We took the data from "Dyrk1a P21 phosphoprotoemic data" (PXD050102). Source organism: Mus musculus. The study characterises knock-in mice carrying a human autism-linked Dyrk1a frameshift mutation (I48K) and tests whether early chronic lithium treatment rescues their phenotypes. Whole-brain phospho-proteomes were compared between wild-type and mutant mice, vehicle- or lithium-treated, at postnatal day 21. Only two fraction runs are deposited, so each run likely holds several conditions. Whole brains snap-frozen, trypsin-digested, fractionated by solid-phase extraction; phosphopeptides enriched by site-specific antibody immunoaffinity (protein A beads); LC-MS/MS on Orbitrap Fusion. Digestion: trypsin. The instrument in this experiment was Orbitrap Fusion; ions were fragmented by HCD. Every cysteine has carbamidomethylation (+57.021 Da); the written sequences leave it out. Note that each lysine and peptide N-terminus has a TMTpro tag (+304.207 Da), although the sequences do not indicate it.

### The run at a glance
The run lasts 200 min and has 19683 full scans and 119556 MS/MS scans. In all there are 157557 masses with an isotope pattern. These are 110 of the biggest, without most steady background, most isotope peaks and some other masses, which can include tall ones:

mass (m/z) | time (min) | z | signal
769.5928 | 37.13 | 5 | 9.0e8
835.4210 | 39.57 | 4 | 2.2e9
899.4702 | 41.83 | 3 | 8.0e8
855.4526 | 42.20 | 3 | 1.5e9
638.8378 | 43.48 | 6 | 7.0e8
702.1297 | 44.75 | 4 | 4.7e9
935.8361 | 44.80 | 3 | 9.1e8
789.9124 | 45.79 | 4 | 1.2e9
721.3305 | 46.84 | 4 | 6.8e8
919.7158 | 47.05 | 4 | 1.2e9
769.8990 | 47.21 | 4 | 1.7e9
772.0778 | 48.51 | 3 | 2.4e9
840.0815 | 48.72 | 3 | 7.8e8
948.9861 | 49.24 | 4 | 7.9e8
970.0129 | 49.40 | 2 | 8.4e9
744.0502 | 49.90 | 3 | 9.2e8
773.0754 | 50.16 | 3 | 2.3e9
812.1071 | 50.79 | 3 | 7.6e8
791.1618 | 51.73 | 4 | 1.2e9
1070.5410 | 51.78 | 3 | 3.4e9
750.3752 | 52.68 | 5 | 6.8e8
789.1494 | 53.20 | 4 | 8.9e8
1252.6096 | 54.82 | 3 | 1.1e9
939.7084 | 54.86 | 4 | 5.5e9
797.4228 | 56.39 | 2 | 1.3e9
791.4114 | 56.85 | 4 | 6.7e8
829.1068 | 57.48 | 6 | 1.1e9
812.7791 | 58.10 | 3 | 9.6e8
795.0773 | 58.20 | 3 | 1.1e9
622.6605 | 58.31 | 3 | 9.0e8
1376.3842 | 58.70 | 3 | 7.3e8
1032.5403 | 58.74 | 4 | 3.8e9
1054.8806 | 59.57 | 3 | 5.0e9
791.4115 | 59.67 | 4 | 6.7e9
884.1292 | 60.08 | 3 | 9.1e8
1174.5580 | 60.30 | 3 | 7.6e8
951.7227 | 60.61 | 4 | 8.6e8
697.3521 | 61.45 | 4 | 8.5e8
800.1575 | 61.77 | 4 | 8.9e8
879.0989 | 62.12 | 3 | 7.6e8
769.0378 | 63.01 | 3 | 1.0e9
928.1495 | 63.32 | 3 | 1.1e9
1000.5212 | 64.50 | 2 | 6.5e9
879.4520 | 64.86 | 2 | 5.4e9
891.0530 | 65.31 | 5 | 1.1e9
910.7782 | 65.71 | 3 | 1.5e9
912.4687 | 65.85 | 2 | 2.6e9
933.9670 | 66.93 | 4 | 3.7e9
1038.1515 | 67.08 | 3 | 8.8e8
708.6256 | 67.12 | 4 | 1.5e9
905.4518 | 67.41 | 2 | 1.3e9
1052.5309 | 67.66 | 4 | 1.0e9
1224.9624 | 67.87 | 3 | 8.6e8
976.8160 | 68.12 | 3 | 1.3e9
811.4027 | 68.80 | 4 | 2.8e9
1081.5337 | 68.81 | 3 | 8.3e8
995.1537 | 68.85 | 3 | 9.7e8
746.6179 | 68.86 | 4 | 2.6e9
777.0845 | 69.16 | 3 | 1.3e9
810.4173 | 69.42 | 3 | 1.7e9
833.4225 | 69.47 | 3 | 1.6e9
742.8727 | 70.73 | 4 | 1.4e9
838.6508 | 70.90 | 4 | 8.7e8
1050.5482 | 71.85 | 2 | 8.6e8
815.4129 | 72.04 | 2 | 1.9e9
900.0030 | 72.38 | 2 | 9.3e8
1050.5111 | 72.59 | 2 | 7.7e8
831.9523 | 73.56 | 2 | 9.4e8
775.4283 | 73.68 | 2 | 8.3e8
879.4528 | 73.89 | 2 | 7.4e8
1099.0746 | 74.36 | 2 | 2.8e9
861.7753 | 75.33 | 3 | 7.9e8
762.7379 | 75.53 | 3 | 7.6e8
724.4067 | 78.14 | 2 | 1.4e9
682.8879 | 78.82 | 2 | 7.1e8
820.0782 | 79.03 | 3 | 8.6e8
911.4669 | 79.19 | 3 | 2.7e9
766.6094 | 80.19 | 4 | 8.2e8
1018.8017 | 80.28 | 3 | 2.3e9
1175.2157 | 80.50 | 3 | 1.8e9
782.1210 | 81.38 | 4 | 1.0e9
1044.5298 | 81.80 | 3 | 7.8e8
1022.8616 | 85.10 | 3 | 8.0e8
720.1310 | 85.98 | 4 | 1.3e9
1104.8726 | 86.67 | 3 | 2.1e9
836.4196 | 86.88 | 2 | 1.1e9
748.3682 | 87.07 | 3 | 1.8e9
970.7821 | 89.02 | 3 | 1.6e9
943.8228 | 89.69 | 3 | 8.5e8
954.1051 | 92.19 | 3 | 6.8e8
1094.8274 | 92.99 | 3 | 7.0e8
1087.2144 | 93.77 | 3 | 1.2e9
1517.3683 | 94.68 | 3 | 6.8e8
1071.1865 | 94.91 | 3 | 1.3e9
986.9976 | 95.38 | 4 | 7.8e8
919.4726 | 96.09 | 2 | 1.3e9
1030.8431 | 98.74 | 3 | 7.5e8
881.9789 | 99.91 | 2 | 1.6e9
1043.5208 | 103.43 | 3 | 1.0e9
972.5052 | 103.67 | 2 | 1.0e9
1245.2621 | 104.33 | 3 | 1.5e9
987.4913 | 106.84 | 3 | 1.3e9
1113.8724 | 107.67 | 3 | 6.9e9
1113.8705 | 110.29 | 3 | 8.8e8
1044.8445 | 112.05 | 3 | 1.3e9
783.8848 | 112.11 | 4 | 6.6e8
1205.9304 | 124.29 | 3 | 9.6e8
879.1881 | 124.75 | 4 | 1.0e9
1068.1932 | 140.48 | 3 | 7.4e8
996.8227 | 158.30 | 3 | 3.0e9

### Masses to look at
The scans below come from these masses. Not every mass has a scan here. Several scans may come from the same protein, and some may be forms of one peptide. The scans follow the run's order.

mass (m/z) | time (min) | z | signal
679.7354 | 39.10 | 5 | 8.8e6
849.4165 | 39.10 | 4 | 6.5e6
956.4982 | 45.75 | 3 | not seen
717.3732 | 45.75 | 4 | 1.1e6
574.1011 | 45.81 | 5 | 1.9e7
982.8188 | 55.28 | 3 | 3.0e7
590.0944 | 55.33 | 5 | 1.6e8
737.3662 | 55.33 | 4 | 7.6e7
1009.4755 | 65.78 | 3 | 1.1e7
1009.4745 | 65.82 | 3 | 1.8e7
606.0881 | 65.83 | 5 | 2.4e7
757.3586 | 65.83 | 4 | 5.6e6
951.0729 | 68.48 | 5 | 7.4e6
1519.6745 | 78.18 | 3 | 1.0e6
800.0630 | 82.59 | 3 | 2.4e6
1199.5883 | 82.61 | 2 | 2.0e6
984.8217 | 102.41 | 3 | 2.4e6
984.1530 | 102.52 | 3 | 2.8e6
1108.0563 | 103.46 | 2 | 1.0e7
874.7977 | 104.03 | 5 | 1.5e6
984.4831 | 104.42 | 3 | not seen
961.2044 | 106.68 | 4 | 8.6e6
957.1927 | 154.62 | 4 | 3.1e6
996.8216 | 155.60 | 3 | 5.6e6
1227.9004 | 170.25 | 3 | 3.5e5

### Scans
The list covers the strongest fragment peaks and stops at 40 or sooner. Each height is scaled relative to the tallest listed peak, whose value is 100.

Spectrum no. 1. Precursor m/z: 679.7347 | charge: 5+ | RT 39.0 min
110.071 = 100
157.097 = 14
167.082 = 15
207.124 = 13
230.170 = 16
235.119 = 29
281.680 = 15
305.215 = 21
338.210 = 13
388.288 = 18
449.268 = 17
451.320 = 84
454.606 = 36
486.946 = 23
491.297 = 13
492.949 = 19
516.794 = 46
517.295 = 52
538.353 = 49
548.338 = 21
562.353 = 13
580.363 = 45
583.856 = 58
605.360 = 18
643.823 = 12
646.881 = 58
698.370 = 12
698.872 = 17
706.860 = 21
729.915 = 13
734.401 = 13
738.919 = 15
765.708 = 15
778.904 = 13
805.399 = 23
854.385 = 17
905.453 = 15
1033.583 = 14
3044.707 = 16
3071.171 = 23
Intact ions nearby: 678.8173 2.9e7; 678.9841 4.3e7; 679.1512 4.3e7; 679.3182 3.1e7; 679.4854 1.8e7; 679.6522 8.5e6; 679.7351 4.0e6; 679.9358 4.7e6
Assignments:
110.071 → imm. H
451.320 → y1
583.856 → b6++
646.881 → b8-H3PO4++
580.363 → y2
235.119 → int PH
805.399 → y13-H3PO4++
706.860 → y10++
548.338 → b3
305.215 → intact tag
605.360 → b4
449.268 → b2
854.385 → y13++
905.453 → y15-H3PO4++
738.919 → b10-H3PO4++
281.680 → y2-H2O++
157.097 → int VG
562.353 → y2-H2O
734.401 → b5
778.904 → b10-H2O++
207.124 → int PH-CO
Assignment: GSVGEKGS[Phospho]PSLGAS[Phospho]PHHSSTGEEK
Estimated probability: 80%
Other contenders: GSVGEKGS[Phospho]PSLGASPHHS[Phospho]STGEEK, probability 5%
Source protein: Rab11 family-interacting protein 5 (Rab11fip5, Q6ZQ33)

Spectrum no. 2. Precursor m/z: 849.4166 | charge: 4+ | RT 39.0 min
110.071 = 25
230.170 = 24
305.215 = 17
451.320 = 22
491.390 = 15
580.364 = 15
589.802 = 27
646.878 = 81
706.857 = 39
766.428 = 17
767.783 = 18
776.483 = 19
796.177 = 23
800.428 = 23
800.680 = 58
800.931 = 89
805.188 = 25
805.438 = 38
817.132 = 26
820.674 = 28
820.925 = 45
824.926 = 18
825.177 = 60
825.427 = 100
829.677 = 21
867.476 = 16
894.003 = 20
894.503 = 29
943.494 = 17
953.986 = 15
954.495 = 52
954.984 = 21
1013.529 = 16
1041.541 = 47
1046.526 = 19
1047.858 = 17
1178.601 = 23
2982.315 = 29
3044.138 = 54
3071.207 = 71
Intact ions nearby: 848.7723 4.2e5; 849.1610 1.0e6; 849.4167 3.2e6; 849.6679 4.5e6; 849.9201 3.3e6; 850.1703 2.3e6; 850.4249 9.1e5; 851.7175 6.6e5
Assignments:
825.427 → precursor-H3PO4++++ iso2
646.878 → b8-H3PO4++
825.177 → precursor-H3PO4++++ iso1
1041.541 → y7
706.857 → y10++
589.802 → y8++
110.071 → imm. H
1178.601 → y8
451.320 → y1
824.926 → precursor-H3PO4++++
766.428 → y4
305.215 → intact tag
867.476 → y5
580.364 → y2
953.986 → y16-H3PO4++
Assignment: GSVGEKGS[Phospho]PSLGAS[Phospho]PHHSSTGEEK
Estimated probability: 65%
Other contenders: GSVGEKGS[Phospho]PS[Phospho]LGASPHHSSTGEEK, probability 15%; GS[Phospho]VGEKGSPSLGAS[Phospho]PHHSSTGEEK, probability 10%
Source protein: Rab11 family-interacting protein 5 (Rab11fip5, Q6ZQ33)

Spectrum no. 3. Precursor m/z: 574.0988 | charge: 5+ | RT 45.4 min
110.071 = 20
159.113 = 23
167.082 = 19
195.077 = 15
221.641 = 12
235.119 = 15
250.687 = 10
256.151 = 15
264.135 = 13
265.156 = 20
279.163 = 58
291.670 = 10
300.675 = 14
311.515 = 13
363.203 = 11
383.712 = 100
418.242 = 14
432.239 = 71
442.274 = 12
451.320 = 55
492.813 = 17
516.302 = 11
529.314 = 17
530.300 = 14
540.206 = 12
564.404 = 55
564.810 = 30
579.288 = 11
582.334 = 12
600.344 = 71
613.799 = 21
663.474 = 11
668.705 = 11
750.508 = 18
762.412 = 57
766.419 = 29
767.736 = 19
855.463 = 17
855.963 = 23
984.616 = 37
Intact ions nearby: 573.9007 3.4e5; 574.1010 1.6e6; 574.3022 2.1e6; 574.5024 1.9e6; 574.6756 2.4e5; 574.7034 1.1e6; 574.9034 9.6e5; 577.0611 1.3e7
Assignments:
383.712 → b5-H3PO4++
432.239 → b6-H3PO4++
600.344 → b3
762.412 → y11++
451.320 → y1
564.404 → y2
984.616 → y6
766.419 → b5-H3PO4
855.963 → y13++ iso1
613.799 → b9-H2O++
110.071 → imm. H
265.156 → b2++
750.508 → y4
492.813 → y6++
855.463 → y13++
235.119 → int HP
256.151 → b2-H2O++
530.300 → b8-H3PO4++
300.675 → b3++
221.641 → b1++
442.274 → b1
582.334 → b3-H2O
663.474 → y3
579.288 → b8++
291.670 → b3-H2O++
Assignment: HSAPS[Phospho]PPVSVGSEEHPHSVLK
Estimated probability: 99%
Source protein: Purine-rich element-binding protein gamma (Purg, Q8R4E6)

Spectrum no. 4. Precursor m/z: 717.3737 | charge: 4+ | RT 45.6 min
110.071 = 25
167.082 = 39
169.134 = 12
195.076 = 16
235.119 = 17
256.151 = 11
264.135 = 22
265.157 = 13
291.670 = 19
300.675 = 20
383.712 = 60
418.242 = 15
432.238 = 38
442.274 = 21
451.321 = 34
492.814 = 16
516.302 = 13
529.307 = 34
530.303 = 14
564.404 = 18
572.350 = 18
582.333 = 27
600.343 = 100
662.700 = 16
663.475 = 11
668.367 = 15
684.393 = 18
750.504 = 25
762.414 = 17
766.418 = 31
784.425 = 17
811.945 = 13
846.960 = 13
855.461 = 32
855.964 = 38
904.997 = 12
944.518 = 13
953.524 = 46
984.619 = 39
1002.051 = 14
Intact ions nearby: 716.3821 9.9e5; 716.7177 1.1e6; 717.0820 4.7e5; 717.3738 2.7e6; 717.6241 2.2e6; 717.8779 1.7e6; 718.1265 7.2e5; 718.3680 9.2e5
The same neutral mass as scan 3, at another charge and at about the same time. Shared peaks include scan 3's y1, y2, y3, y4, y6, y6++, y11++ and y13++.
Assignments:
600.343 → b3
383.712 → b5-H3PO4++
953.524 → y15++
984.619 → y6
855.964 → y13++ iso1
432.238 → b6-H3PO4++
451.321 → y1
529.307 → b2
855.461 → y13++
766.418 → b5-H3PO4
582.333 → b3-H2O
750.504 → y4
110.071 → imm. H
442.274 → b1
300.675 → b3++
291.670 → b3-H2O++
572.350 → a3
564.404 → y2
762.414 → y11++
235.119 → int HP
492.814 → y6++
668.367 → y16+++
1002.051 → y16++
530.303 → b8-H3PO4++
265.157 → b2++
811.945 → y12++
944.518 → y15-H2O++
904.997 → y14++
256.151 → b2-H2O++
663.475 → y3
Assignment: HSAPS[Phospho]PPVSVGSEEHPHSVLK
Estimated probability: 99%
Source protein: Purine-rich element-binding protein gamma (Purg, Q8R4E6)

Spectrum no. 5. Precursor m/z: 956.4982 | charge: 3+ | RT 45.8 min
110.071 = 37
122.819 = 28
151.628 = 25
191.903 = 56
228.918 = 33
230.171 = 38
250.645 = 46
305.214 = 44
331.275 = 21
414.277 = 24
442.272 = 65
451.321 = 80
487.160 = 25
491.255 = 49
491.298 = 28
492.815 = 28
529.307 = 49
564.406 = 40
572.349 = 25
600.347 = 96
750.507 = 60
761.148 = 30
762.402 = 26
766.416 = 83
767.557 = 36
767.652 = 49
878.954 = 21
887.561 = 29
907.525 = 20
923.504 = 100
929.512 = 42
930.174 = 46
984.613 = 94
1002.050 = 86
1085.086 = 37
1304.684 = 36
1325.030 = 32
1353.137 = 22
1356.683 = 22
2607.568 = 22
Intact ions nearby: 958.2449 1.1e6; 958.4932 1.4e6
Assignments:
923.504 → precursor-H3PO4+++
600.347 → b3
984.613 → y6
1002.050 → y16++
766.416 → b5-H3PO4
451.321 → y1
442.272 → b1
750.507 → y4
529.307 → b2
305.214 → intact tag
564.406 → y2
1085.086 → y18-H3PO4++
110.071 → imm. H
887.561 → y5
492.815 → y6++
762.402 → y11++
572.349 → a3
414.277 → a1
Assignment: HSAPS[Phospho]PPVSVGSEEHPHSVLK with an M+1 precursor
Estimated probability: 98%
Source protein: Purine-rich element-binding protein gamma (Purg, Q8R4E6)

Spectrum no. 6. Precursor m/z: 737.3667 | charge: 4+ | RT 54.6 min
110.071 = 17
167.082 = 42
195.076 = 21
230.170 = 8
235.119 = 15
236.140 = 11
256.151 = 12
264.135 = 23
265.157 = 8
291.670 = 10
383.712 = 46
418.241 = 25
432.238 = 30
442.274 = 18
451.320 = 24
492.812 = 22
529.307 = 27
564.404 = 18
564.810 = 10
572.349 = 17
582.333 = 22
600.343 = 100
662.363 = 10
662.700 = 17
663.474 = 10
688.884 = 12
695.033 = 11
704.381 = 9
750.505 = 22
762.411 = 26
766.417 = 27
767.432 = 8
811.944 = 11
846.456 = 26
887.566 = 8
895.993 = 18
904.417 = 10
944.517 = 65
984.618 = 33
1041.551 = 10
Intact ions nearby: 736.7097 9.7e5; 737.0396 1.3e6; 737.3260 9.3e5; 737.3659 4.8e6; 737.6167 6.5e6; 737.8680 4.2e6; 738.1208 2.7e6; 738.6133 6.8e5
Relative to scan 4, the neutral mass is about 79.97 Da heavier. Shared peaks include scan 4's y1, y2, y3, y4, y6, y6++, y11++ and y12++.
Assignments:
600.343 → b3
944.517 → y15-H3PO4++
383.712 → b5-H3PO4++
984.618 → y6
432.238 → b6-H3PO4++
766.417 → b5-H3PO4
529.307 → b2
846.456 → y13-H3PO4++
762.411 → y11++
451.320 → y1
750.505 → y4
492.812 → y6++
582.333 → b3-H2O
564.404 → y2
442.274 → b1
895.993 → y14-H3PO4++
110.071 → imm. H
572.349 → a3
235.119 → int HP
256.151 → b2-H2O++
811.944 → y12++
291.670 → b3-H2O++
663.474 → y3
265.157 → b2++
887.566 → y5
Assignment: HSAPS[Phospho]PPVS[Phospho]VGSEEHPHSVLK
Estimated probability: 95%
Source protein: Purine-rich element-binding protein gamma (Purg, Q8R4E6)

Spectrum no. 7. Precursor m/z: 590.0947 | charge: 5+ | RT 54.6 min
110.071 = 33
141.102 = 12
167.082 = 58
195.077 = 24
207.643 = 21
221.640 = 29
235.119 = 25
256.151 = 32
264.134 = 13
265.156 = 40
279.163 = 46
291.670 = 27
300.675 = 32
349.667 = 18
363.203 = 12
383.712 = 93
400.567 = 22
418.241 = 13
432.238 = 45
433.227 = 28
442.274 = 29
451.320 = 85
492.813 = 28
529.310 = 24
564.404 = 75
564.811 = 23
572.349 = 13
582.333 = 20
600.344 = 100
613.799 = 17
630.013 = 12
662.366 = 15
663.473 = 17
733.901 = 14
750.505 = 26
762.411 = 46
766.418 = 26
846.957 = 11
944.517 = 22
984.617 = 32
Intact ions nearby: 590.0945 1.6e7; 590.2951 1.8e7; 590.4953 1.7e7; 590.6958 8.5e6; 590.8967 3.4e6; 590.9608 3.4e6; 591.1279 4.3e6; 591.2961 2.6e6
Same neutral mass as scan 6, in a different charge state and at about the same time. The peaks in common include that scan's b3, y1, y2, y3, y4, y6, y6++ and y11++.
Assignments:
600.344 → b3
383.712 → b5-H3PO4++
451.320 → y1
564.404 → y2
762.411 → y11++
432.238 → b6-H3PO4++
265.156 → b2++
110.071 → imm. H
984.617 → y6
300.675 → b3++
256.151 → b2-H2O++
221.640 → b1++
442.274 → b1
492.813 → y6++
291.670 → b3-H2O++
766.418 → b5-H3PO4
750.505 → y4
235.119 → int HP
529.310 → b2
944.517 → y15-H3PO4++
582.333 → b3-H2O
663.473 → y3
613.799 → b9-H3PO4++
733.901 → y10++
572.349 → a3
Assignment: HSAPS[Phospho]PPVS[Phospho]VGSEEHPHSVLK
Estimated probability: 99%
Source protein: Purine-rich element-binding protein gamma (Purg, Q8R4E6)

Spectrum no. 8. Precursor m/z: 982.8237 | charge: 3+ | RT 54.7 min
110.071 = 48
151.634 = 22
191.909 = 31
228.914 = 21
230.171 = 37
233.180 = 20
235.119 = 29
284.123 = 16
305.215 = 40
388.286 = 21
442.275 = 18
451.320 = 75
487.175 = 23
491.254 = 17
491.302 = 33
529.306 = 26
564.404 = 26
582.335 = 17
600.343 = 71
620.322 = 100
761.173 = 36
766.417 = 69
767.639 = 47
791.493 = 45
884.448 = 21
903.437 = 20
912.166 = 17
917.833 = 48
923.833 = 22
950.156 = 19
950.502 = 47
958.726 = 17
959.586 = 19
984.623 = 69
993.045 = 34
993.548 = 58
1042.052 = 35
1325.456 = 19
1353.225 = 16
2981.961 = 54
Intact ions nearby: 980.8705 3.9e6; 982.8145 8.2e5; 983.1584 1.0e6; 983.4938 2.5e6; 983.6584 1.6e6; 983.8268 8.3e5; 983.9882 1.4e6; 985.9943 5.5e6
Assignments:
451.320 → y1
600.343 → b3
766.417 → b5-H3PO4
984.623 → y6
993.548 → y16-H3PO4++ iso1
110.071 → imm. H
305.215 → intact tag
993.045 → y16-H3PO4++
564.404 → y2
529.306 → b2
950.156 → precursor-H3PO4+++
442.275 → b1
582.335 → b3-H2O
Assignment: HSAPS[Phospho]PPVS[Phospho]VGSEEHPHSVLK
Estimated probability: 45%
Other contenders: HSAPS[Phospho]PPVSVGS[Phospho]EEHPHSVLK, probability 40%
Source protein: Purine-rich element-binding protein gamma (Purg, Q8R4E6)

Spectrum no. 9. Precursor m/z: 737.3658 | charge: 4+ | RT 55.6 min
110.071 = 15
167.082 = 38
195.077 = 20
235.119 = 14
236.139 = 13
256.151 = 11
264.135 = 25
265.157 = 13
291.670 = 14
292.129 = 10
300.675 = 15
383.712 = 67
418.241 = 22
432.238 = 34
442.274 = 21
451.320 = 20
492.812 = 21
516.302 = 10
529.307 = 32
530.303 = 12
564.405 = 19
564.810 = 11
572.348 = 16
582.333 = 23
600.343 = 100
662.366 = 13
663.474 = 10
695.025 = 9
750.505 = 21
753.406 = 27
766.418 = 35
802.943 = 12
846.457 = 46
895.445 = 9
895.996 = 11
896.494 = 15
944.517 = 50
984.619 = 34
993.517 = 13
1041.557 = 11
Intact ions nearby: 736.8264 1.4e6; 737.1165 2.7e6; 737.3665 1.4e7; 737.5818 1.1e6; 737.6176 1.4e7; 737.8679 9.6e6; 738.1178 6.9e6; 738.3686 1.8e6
The same neutral mass as scan 7, at another charge. A modification may sit on another residue here, which would move the fragments between the two sites. Shared peaks include that scan's b3, b3++, y1, y2, y3, y4, y6 and y6++.
Assignments:
600.343 → b3
383.712 → b5-H3PO4++
944.517 → y15-H3PO4++
846.457 → y13-H3PO4++
766.418 → b5-H3PO4
984.619 → y6
432.238 → b6-H3PO4++
529.307 → b2
753.406 → y11-H3PO4++
582.333 → b3-H2O
442.274 → b1
750.505 → y4
492.812 → y6++
451.320 → y1
564.405 → y2
572.348 → a3
300.675 → b3++
110.071 → imm. H
896.494 → y14-H3PO4++ iso1
235.119 → int HP
291.670 → b3-H2O++
265.157 → b2++
802.943 → y12-H3PO4++
530.303 → b8-H3PO4++
256.151 → b2-H2O++
895.996 → y14-H3PO4++
663.474 → y3
895.445 → y13++
695.025 → y16+++
Assignment: HSAPS[Phospho]PPVSVGS[Phospho]EEHPHSVLK
Estimated probability: 95%
Source protein: Purine-rich element-binding protein gamma (Purg, Q8R4E6)

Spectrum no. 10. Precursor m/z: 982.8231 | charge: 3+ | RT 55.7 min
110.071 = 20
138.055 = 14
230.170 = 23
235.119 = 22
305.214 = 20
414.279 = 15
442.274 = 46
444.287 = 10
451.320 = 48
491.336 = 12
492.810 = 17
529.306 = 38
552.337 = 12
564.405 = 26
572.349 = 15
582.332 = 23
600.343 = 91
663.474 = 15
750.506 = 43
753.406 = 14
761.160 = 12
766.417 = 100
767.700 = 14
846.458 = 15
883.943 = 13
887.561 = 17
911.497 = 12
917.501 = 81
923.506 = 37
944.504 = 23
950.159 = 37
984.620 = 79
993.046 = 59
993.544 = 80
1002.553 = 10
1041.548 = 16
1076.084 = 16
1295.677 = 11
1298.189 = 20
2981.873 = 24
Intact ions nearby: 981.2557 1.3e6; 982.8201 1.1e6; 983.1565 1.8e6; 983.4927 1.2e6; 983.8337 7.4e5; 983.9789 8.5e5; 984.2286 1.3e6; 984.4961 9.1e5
Same neutral mass as scan 6, at another charge. A modification may sit on another residue here, which would move the fragments between the two sites. The peaks in common include that scan's b3, y1, y2, y3, y4, y5, y6 and y6++.
Assignments:
766.417 → b5-H3PO4
600.343 → b3
993.544 → y16-H3PO4++ iso1
984.620 → y6
993.046 → y16-H3PO4++
451.320 → y1
442.274 → b1
750.506 → y4
529.306 → b2
950.159 → precursor-H3PO4+++
564.405 → y2
582.332 → b3-H2O
235.119 → int HP
305.214 → intact tag
110.071 → imm. H
492.810 → y6++
887.561 → y5
414.279 → a1
572.349 → a3
663.474 → y3
846.458 → y13-H3PO4++
753.406 → y11-H3PO4++
552.337 → y7-H2O++
444.287 → y5++
Assignment: HSAPS[Phospho]PPVSVGS[Phospho]EEHPHSVLK
Estimated probability: 90%
Other contenders: HSAPS[Phospho]PPVS[Phospho]VGSEEHPHSVLK, probability 5%
Source protein: Purine-rich element-binding protein gamma (Purg, Q8R4E6)

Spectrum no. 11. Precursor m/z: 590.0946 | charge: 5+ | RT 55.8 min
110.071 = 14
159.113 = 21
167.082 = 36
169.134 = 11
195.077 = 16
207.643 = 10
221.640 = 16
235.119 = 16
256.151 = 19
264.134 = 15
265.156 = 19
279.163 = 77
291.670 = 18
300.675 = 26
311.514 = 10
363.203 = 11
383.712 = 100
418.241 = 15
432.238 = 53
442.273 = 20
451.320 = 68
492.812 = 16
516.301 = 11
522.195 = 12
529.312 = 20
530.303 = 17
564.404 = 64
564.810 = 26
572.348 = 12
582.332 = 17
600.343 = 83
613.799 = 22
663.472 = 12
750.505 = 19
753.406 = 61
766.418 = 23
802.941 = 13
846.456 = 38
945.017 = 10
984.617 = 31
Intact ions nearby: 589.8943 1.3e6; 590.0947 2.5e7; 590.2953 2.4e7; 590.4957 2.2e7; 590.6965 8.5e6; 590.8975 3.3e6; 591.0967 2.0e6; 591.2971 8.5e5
Same precursor as scan 7. A modification may sit on another residue here, which would move the fragments between the two sites. The peaks in common include that scan's b3, b3++, y1, y2, y3, y4, y6 and y6++.
Assignments:
383.712 → b5-H3PO4++
600.343 → b3
451.320 → y1
564.404 → y2
753.406 → y11-H3PO4++
432.238 → b6-H3PO4++
846.456 → y13-H3PO4++
984.617 → y6
300.675 → b3++
766.418 → b5-H3PO4
613.799 → b9-H2O++
442.273 → b1
265.156 → b2++
256.151 → b2-H2O++
750.505 → y4
291.670 → b3-H2O++
582.332 → b3-H2O
530.303 → b8-H3PO4++
221.640 → b1++
235.119 → int HP
492.812 → y6++
110.071 → imm. H
802.941 → y12-H3PO4++
663.472 → y3
572.348 → a3
Assignment: HSAPS[Phospho]PPVSVGS[Phospho]EEHPHSVLK
Estimated probability: 80%
Other contenders: HSAPS[Phospho]PPVS[Phospho]VGSEEHPHSVLK, probability 20%
Source protein: Purine-rich element-binding protein gamma (Purg, Q8R4E6)

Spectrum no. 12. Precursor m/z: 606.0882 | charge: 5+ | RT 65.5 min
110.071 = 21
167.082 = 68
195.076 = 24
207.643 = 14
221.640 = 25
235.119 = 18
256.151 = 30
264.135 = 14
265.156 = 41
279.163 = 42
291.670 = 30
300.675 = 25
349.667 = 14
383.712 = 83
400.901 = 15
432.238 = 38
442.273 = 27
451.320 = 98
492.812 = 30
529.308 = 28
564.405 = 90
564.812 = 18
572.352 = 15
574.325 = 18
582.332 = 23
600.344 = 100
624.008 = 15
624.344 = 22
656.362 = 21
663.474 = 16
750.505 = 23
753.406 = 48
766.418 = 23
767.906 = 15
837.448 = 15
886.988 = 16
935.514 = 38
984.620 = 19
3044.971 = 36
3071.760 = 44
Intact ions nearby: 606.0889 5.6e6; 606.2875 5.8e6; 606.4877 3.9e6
Relative to scan 10, this peptide measures about 79.96 Da heavier. Recurring here: scan 10's b2, b3, y1, y2, y3, y4, y6 and y6++.
Assignments:
600.344 → b3
451.320 → y1
564.405 → y2
383.712 → b5-H3PO4++
753.406 → y11-H3PO4++
265.156 → b2++
432.238 → b6-H3PO4++
256.151 → b2-H2O++
291.670 → b3-H2O++
492.812 → y6++
529.308 → b2
442.273 → b1
221.640 → b1++
300.675 → b3++
750.505 → y4
582.332 → b3-H2O
766.418 → b5-H3PO4
110.071 → imm. H
984.620 → y6
235.119 → int HP
663.474 → y3
572.352 → a3
Assignment: HSAPS[Phospho]PPVS[Phospho]VGS[Phospho]EEHPHSVLK
Estimated probability: 99%
Source protein: Purine-rich element-binding protein gamma (Purg, Q8R4E6)

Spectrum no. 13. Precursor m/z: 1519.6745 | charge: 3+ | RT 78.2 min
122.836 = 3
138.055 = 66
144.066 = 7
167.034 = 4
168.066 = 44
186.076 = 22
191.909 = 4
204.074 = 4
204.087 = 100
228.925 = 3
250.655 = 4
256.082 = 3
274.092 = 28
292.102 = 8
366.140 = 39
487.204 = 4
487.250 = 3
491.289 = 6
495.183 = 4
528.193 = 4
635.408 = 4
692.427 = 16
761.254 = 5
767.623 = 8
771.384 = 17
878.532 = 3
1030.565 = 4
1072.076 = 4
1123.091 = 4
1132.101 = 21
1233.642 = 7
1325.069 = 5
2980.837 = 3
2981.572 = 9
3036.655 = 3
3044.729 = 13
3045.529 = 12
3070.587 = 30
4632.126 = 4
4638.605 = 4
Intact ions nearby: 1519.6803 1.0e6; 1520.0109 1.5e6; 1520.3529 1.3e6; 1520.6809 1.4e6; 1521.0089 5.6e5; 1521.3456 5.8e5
Assignments:
204.087 → HexNAc
138.055 → HexNAc fragment
168.066 → HexNAc-2H2O
366.140 → HexHexNAc
274.092 → NeuAc-H2O
186.076 → HexNAc-H2O
1132.101 → Y1++
771.384 → b4
692.427 → y4
292.102 → NeuAc
1233.642 → Y2++
144.066 → HexNAc fragment
1030.565 → Y0++
635.408 → y3
528.193 → Hex2HexNAc
878.532 → y6
Assignment: YTSDPN[Glycan:HexNAc4Hex5NeuAc3]VTSVGPSK with an M+1 precursor
Estimated probability: 90%
Source protein: Plexin-B1 (Plxnb1, Q8CJH3)

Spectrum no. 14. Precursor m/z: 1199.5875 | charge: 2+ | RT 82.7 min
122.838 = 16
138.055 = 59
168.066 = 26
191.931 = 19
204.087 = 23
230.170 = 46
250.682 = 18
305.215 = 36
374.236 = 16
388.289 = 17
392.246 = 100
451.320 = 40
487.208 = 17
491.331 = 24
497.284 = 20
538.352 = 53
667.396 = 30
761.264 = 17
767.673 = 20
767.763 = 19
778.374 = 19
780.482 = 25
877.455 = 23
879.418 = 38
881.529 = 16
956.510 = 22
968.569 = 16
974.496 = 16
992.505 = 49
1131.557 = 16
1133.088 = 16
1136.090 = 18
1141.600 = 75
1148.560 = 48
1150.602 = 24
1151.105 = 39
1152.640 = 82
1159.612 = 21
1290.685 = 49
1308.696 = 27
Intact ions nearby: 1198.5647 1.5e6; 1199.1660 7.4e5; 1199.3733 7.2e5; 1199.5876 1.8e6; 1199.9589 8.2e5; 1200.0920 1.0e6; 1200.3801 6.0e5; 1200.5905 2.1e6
Assignments:
392.246 → b1
1152.640 → y8
538.352 → y2
992.505 → b6
1148.560 → b8-H3PO4
451.320 → y1
1151.105 → precursor-H3PO4++ iso1
879.418 → b5
305.215 → intact tag
667.396 → y3
1308.696 → y10-H3PO4
780.482 → y4
1150.602 → precursor-H3PO4++
778.374 → b4
974.496 → b6-H2O
968.569 → y6
881.529 → y5
Assignment: SPCETISS[Phospho]PSSTLESK
Estimated probability: 85%
Other contenders: SPCETIS[Phospho]SPSSTLESK, probability 15%
Source protein: Protein TANC1 (Tanc1, Q0VGY8)

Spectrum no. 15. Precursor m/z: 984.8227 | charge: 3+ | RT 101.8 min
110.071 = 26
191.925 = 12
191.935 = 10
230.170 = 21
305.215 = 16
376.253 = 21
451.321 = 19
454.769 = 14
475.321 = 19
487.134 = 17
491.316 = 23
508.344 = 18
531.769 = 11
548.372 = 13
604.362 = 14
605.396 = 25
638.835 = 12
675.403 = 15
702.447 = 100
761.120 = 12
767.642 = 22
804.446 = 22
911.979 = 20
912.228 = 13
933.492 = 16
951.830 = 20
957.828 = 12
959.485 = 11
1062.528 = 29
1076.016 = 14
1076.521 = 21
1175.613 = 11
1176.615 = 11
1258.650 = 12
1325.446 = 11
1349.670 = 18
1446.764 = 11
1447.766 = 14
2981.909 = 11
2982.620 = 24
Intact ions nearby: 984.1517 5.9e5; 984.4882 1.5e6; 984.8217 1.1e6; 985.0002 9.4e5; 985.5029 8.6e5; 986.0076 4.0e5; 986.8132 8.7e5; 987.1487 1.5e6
Assignments:
702.447 → y4
1062.528 → b7
110.071 → imm. H
605.396 → y3
491.316 → y2-NH3
804.446 → b5
376.253 → b1
1076.521 → b17-H3PO4++ iso1
451.321 → y1
475.321 → b2
508.344 → y2
933.492 → b6
305.215 → intact tag
675.403 → b4
604.362 → b3
1076.016 → b17-H3PO4++
454.769 → y6-H3PO4++
1447.766 → b11 iso1
1258.650 → b9-H2O
1446.764 → b11
1176.615 → b8 iso1
1175.613 → b8
Assignment: AVEAEEELTVAYGYDHS[Phospho]PPGK with an M+2 precursor
Estimated probability: 99%
Source protein: Histone-lysine N-methyltransferase SETD7 (Setd7, Q8VHL1)

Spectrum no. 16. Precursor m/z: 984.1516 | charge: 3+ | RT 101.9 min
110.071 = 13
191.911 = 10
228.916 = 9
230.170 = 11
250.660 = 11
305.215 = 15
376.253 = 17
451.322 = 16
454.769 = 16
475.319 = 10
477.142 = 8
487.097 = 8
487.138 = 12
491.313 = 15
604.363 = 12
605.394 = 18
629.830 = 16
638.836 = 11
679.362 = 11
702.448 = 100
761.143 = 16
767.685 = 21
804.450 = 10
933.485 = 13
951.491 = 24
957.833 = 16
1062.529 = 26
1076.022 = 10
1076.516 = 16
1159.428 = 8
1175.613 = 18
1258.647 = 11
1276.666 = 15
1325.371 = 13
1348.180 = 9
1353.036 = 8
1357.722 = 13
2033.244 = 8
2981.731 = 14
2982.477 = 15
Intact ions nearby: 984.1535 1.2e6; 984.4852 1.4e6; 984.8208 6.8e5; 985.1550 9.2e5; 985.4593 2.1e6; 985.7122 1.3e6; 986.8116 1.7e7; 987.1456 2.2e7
Assignments:
702.448 → y4
1062.529 → b7
951.491 → precursor-H3PO4+++
605.394 → y3
1175.613 → b8
376.253 → b1
451.322 → y1
1076.516 → b17-H3PO4++ iso1
454.769 → y6-H3PO4++
1276.666 → b9
305.215 → intact tag
491.313 → y2-NH3
110.071 → imm. H
1357.722 → b10-H2O
933.485 → b6
604.363 → b3
1258.647 → b9-H2O
475.319 → b2
1076.022 → b17-H3PO4++
804.450 → b5
Assignment: AVEAEEELTVAYGYDHS[Phospho]PPGK
Estimated probability: 98%
Source protein: Histone-lysine N-methyltransferase SETD7 (Setd7, Q8VHL1)

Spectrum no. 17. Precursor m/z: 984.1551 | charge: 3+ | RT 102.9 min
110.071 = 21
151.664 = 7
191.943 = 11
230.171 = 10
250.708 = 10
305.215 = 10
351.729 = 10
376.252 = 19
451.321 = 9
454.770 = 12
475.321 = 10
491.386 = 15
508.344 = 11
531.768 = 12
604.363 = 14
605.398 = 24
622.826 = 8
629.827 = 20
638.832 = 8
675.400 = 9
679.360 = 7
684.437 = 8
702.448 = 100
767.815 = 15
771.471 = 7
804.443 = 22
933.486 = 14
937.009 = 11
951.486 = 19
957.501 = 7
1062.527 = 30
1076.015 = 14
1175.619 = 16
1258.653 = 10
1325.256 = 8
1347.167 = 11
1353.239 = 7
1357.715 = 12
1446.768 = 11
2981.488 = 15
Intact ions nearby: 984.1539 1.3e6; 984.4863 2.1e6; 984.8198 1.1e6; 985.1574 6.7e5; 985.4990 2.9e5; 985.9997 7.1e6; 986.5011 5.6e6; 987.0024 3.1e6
The same precursor as scan 16. Shared peaks include that scan's b3, b5, b6, b7, b8, y1, y3 and y4.
Assignments:
702.448 → y4
1062.527 → b7
605.398 → y3
804.443 → b5
110.071 → imm. H
376.252 → b1
951.486 → precursor-H3PO4+++
1175.619 → b8
1076.015 → b17-H3PO4++
604.363 → b3
933.486 → b6
454.770 → y6-H3PO4++
1357.715 → b10-H2O
1446.768 → b11
508.344 → y2
1258.653 → b9-H2O
351.729 → y4++
475.321 → b2
305.215 → intact tag
451.321 → y1
675.400 → b4
684.437 → y4-H2O
771.471 → y5-H3PO4
Assignment: AVEAEEELTVAYGYDHS[Phospho]PPGK
Estimated probability: 99%
Source protein: Histone-lysine N-methyltransferase SETD7 (Setd7, Q8VHL1)

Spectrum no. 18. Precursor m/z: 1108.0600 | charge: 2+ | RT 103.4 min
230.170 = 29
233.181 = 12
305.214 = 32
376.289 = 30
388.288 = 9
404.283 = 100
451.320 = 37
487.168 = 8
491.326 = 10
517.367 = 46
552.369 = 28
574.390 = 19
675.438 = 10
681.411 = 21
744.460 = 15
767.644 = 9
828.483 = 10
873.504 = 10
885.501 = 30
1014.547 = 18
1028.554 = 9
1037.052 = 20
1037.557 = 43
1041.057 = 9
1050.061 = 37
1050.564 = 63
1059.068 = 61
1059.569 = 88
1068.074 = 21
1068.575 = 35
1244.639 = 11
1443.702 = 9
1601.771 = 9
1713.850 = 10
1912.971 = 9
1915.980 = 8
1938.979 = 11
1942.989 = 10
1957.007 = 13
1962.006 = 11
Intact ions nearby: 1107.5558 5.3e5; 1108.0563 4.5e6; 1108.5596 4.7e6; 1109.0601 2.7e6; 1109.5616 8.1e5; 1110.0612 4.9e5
Assignments:
404.283 → b1
1059.569 → precursor-H3PO4++ iso1
1059.068 → precursor-H3PO4++
517.367 → b2
451.320 → y1
305.214 → intact tag
376.289 → a1
885.501 → y5
552.369 → y2
681.411 → y3
574.390 → b3
1014.547 → y6
744.460 → b5-H3PO4
1244.639 → y8
873.504 → b6-H3PO4
1713.850 → y13-H3PO4
675.438 → b4
828.483 → y4
Assignment: VLGTS[Phospho]ETEEGFETK
Estimated probability: 95%
Source protein: Rab11 family-interacting protein 5 (Rab11fip5, Q6ZQ33)

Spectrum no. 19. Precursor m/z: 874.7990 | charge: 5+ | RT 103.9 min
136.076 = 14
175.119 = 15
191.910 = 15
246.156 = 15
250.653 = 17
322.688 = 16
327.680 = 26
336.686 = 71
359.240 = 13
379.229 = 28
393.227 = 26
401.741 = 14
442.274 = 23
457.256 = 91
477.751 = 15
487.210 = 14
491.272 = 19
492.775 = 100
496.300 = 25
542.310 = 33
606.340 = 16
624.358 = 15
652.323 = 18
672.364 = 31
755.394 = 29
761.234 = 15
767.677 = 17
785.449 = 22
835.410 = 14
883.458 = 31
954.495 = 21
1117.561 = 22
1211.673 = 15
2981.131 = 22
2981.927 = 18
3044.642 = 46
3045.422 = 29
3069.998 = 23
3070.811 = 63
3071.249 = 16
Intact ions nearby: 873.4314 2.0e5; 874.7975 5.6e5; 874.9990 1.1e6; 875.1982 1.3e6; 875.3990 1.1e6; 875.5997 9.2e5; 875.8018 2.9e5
Assignments:
492.775 → b6++
457.256 → b5++
336.686 → b3++
542.310 → b7++
672.364 → b3
883.458 → y7
755.394 → y6
393.227 → b4++
327.680 → b3-H2O++
496.300 → y4
442.274 → b1
785.449 → b4
1117.561 → y9
954.495 → y8
606.340 → b8++
175.119 → y1
246.156 → y2
624.358 → y5
477.751 → y8++
1211.673 → b8
136.076 → imm. Y
359.240 → y3
Assignment: HTEIQAVQPPHLDFQESQDS[Phospho]LS[Phospho]DGEYAQMQHLAR
Estimated probability: 35%
Other contenders: HTEIQAVQPPHLDFQES[Phospho]QDS[Phospho]LSDGEYAQMQHLAR, probability 30%; HTEIQAVQPPHLDFQES[Phospho]QDSLS[Phospho]DGEYAQMQHLAR, probability 30%
Source protein: Diacylglycerol kinase (Dgkk, F6UUZ3)

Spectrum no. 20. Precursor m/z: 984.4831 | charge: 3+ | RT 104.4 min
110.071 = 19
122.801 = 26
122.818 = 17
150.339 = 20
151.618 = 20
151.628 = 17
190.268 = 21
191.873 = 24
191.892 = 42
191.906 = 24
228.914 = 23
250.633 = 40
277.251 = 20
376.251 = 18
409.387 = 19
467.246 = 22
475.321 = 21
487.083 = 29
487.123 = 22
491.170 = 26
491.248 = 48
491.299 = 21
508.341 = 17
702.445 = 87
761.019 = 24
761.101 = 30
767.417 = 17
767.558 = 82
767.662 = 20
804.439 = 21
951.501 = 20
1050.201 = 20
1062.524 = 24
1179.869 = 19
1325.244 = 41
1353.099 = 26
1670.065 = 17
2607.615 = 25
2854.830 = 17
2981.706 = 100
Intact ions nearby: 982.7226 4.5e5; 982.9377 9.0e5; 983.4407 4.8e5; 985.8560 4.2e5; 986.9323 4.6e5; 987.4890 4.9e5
Assignments:
702.445 → y4
1062.524 → b7
475.321 → b2
804.439 → b5
110.071 → imm. H
376.251 → b1
508.341 → y2
Assignment: AVEAEEELTVAYGYDHS[Phospho]PPGK with an M+1 precursor
Estimated probability: 50%
Other contenders: AVEAEEELTVAYGY[Phospho]DHSPPGK with an M+1 precursor, probability 20%; AVEAEEELTVAY[Phospho]GYDHSPPGK with an M+1 precursor, probability 10%; AVEAEEELT[Phospho]VAYGYDHSPPGK with an M+1 precursor, probability 5%
Source protein: Histone-lysine N-methyltransferase SETD7 (Setd7, Q8VHL1)

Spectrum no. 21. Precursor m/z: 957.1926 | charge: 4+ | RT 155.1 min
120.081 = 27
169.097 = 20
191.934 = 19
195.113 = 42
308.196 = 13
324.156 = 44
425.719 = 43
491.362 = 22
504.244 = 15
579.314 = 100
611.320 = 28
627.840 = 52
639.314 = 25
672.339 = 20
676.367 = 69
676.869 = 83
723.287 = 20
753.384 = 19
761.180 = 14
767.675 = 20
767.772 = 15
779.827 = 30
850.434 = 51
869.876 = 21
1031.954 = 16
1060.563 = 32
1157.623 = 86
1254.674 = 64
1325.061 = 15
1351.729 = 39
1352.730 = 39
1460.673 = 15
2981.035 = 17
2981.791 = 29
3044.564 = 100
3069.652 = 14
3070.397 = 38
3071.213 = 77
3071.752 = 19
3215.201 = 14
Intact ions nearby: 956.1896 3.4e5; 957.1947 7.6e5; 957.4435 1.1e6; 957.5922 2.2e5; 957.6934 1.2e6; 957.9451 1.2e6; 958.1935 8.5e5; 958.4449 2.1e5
Assignments:
579.314 → y10++
1157.623 → y10
676.869 → y12++ iso1
676.367 → y12++
1254.674 → y11
627.840 → y11++
850.434 → y7
324.156 → int PPE
425.719 → y7++
195.113 → int PP
1352.730 → y12 iso1
1351.729 → y12
1060.563 → y9
779.827 → b11++
120.081 → imm. F
639.314 → int PPEPAF
869.876 → b13-H3PO4++
169.097 → int PA
723.287 → b10++
753.384 → y6
1460.673 → b11-H3PO4
308.196 → int PPL
Assignment: GS[Phospho]SIHS[Phospho]GPEELPT[Phospho]PPEPAFPPPPLPPWASHR
Estimated probability: 35%
Other contenders: GSS[Phospho]IHS[Phospho]GPEELPT[Phospho]PPEPAFPPPPLPPWASHR, probability 30%; GS[Phospho]S[Phospho]IHSGPEELPT[Phospho]PPEPAFPPPPLPPWASHR, probability 15%
Source protein: Rab11 family-interacting protein 5 (Rab11fip5, Q6ZQ33)

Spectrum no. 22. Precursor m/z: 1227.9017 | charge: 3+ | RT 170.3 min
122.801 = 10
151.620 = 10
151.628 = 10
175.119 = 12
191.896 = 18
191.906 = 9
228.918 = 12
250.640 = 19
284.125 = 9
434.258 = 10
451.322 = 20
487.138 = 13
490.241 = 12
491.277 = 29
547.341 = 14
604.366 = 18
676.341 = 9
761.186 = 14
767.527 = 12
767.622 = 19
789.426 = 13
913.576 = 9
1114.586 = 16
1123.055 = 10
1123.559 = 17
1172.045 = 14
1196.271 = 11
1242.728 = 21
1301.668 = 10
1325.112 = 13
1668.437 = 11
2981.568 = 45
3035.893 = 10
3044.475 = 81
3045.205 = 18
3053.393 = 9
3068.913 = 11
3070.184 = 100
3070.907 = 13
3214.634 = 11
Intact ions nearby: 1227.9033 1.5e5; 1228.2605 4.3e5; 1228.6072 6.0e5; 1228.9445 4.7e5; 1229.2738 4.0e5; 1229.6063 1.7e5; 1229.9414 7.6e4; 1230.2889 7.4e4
Assignments:
1114.586 → y9
547.341 → b2
789.426 → y6
490.241 → y3
175.119 → y1
434.258 → b1
1301.668 → b11
676.341 → y5
Assignment: ELPASEGGAGQS[Phospho]PADSGASLFSS[Phospho]PEVLSVWER
Estimated probability: 35%
Other contenders: ELPASEGGAGQSPADSGASLFS[Phospho]S[Phospho]PEVLSVWER, probability 10%; ELPASEGGAGQSPADS[Phospho]GASLFSS[Phospho]PEVLSVWER, probability 10%; ELPASEGGAGQSPADSGAS[Phospho]LFSS[Phospho]PEVLSVWER, probability 10%
Source protein: Rab11 family-interacting protein 5 (Rab11fip5, Q6ZQ33), if the peptide is right

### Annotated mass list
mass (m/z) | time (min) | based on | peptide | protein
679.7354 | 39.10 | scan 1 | GSVGEKGS[Phospho]PSLGAS[Phospho]PHHSSTGEEK (site uncertain) | Rab11fip5
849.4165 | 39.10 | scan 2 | GSVGEKGS[Phospho]PSLGAS[Phospho]PHHSSTGEEK (site uncertain) | Rab11fip5
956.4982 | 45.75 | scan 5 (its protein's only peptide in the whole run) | HSAPS[Phospho]PPVSVGSEEHPHSVLK with an M+1 precursor | Purg (rests on one peptide)
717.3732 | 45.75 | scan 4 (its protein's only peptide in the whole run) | HSAPS[Phospho]PPVSVGSEEHPHSVLK | Purg (rests on one peptide)
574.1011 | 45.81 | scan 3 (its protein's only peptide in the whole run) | HSAPS[Phospho]PPVSVGSEEHPHSVLK | Purg (rests on one peptide)
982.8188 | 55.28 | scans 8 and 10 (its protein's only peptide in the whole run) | HSAPS[Phospho]PPVSVGS[Phospho]EEHPHSVLK (site uncertain) | Purg (rests on one peptide)
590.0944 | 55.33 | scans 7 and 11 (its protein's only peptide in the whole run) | HSAPS[Phospho]PPVS[Phospho]VGSEEHPHSVLK | Purg (rests on one peptide)
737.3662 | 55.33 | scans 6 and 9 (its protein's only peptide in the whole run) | HSAPS[Phospho]PPVSVGS[Phospho]EEHPHSVLK | Purg (rests on one peptide)
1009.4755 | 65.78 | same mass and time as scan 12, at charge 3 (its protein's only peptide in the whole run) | HSAPS[Phospho]PPVS[Phospho]VGS[Phospho]EEHPHSVLK | Purg (rests on one peptide)
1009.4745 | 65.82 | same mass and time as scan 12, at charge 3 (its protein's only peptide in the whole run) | HSAPS[Phospho]PPVS[Phospho]VGS[Phospho]EEHPHSVLK | Purg (rests on one peptide)
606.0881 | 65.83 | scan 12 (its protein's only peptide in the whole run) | HSAPS[Phospho]PPVS[Phospho]VGS[Phospho]EEHPHSVLK | Purg (rests on one peptide)
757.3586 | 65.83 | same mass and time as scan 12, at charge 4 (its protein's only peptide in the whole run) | HSAPS[Phospho]PPVS[Phospho]VGS[Phospho]EEHPHSVLK | Purg (rests on one peptide)
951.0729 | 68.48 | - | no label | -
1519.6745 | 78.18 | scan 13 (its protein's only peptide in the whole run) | YTSDPN[Glycan:HexNAc4Hex5NeuAc3]VTSVGPSK with an M+1 precursor | Plxnb1 (rests on one peptide)
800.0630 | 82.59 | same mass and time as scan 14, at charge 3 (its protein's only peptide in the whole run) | SPCETISS[Phospho]PSSTLESK (site uncertain) | Tanc1 (rests on one peptide)
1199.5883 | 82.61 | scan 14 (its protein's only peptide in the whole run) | SPCETISS[Phospho]PSSTLESK (site uncertain) | Tanc1 (rests on one peptide)
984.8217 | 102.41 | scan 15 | AVEAEEELTVAYGYDHS[Phospho]PPGK with an M+2 precursor | Setd7
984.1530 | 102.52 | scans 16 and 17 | AVEAEEELTVAYGYDHS[Phospho]PPGK | Setd7
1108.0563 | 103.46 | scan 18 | VLGTS[Phospho]ETEEGFETK | Rab11fip5
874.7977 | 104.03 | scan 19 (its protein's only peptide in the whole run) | HTEIQAVQPPHLDFQESQDS[Phospho]LS[Phospho]DGEYAQMQHLAR (site uncertain) | Dgkk (rests on one peptide)
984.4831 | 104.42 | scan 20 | AVEAEEELTVAYGYDHS[Phospho]PPGK with an M+1 precursor (site uncertain) | Setd7
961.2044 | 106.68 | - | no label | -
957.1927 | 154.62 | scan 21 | GS[Phospho]SIHS[Phospho]GPEELPT[Phospho]PPEPAFPPPPLPPWASHR (site uncertain) | Rab11fip5
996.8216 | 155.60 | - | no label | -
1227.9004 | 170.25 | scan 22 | ELPASEGGAGQS[Phospho]PADSGASLFSS[Phospho]PEVLSVWER (only a guess) | Rab11fip5, if the peptide is right

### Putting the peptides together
- Scans 1, 2, 18 and 21: 3 peptides of Rab11 family-interacting protein 5 (Rab11fip5, Q6ZQ33). These scans cover residues 508-531, 1034-1047 and 1116-1146 of its 1353 residues. Scan 22 may belong here too.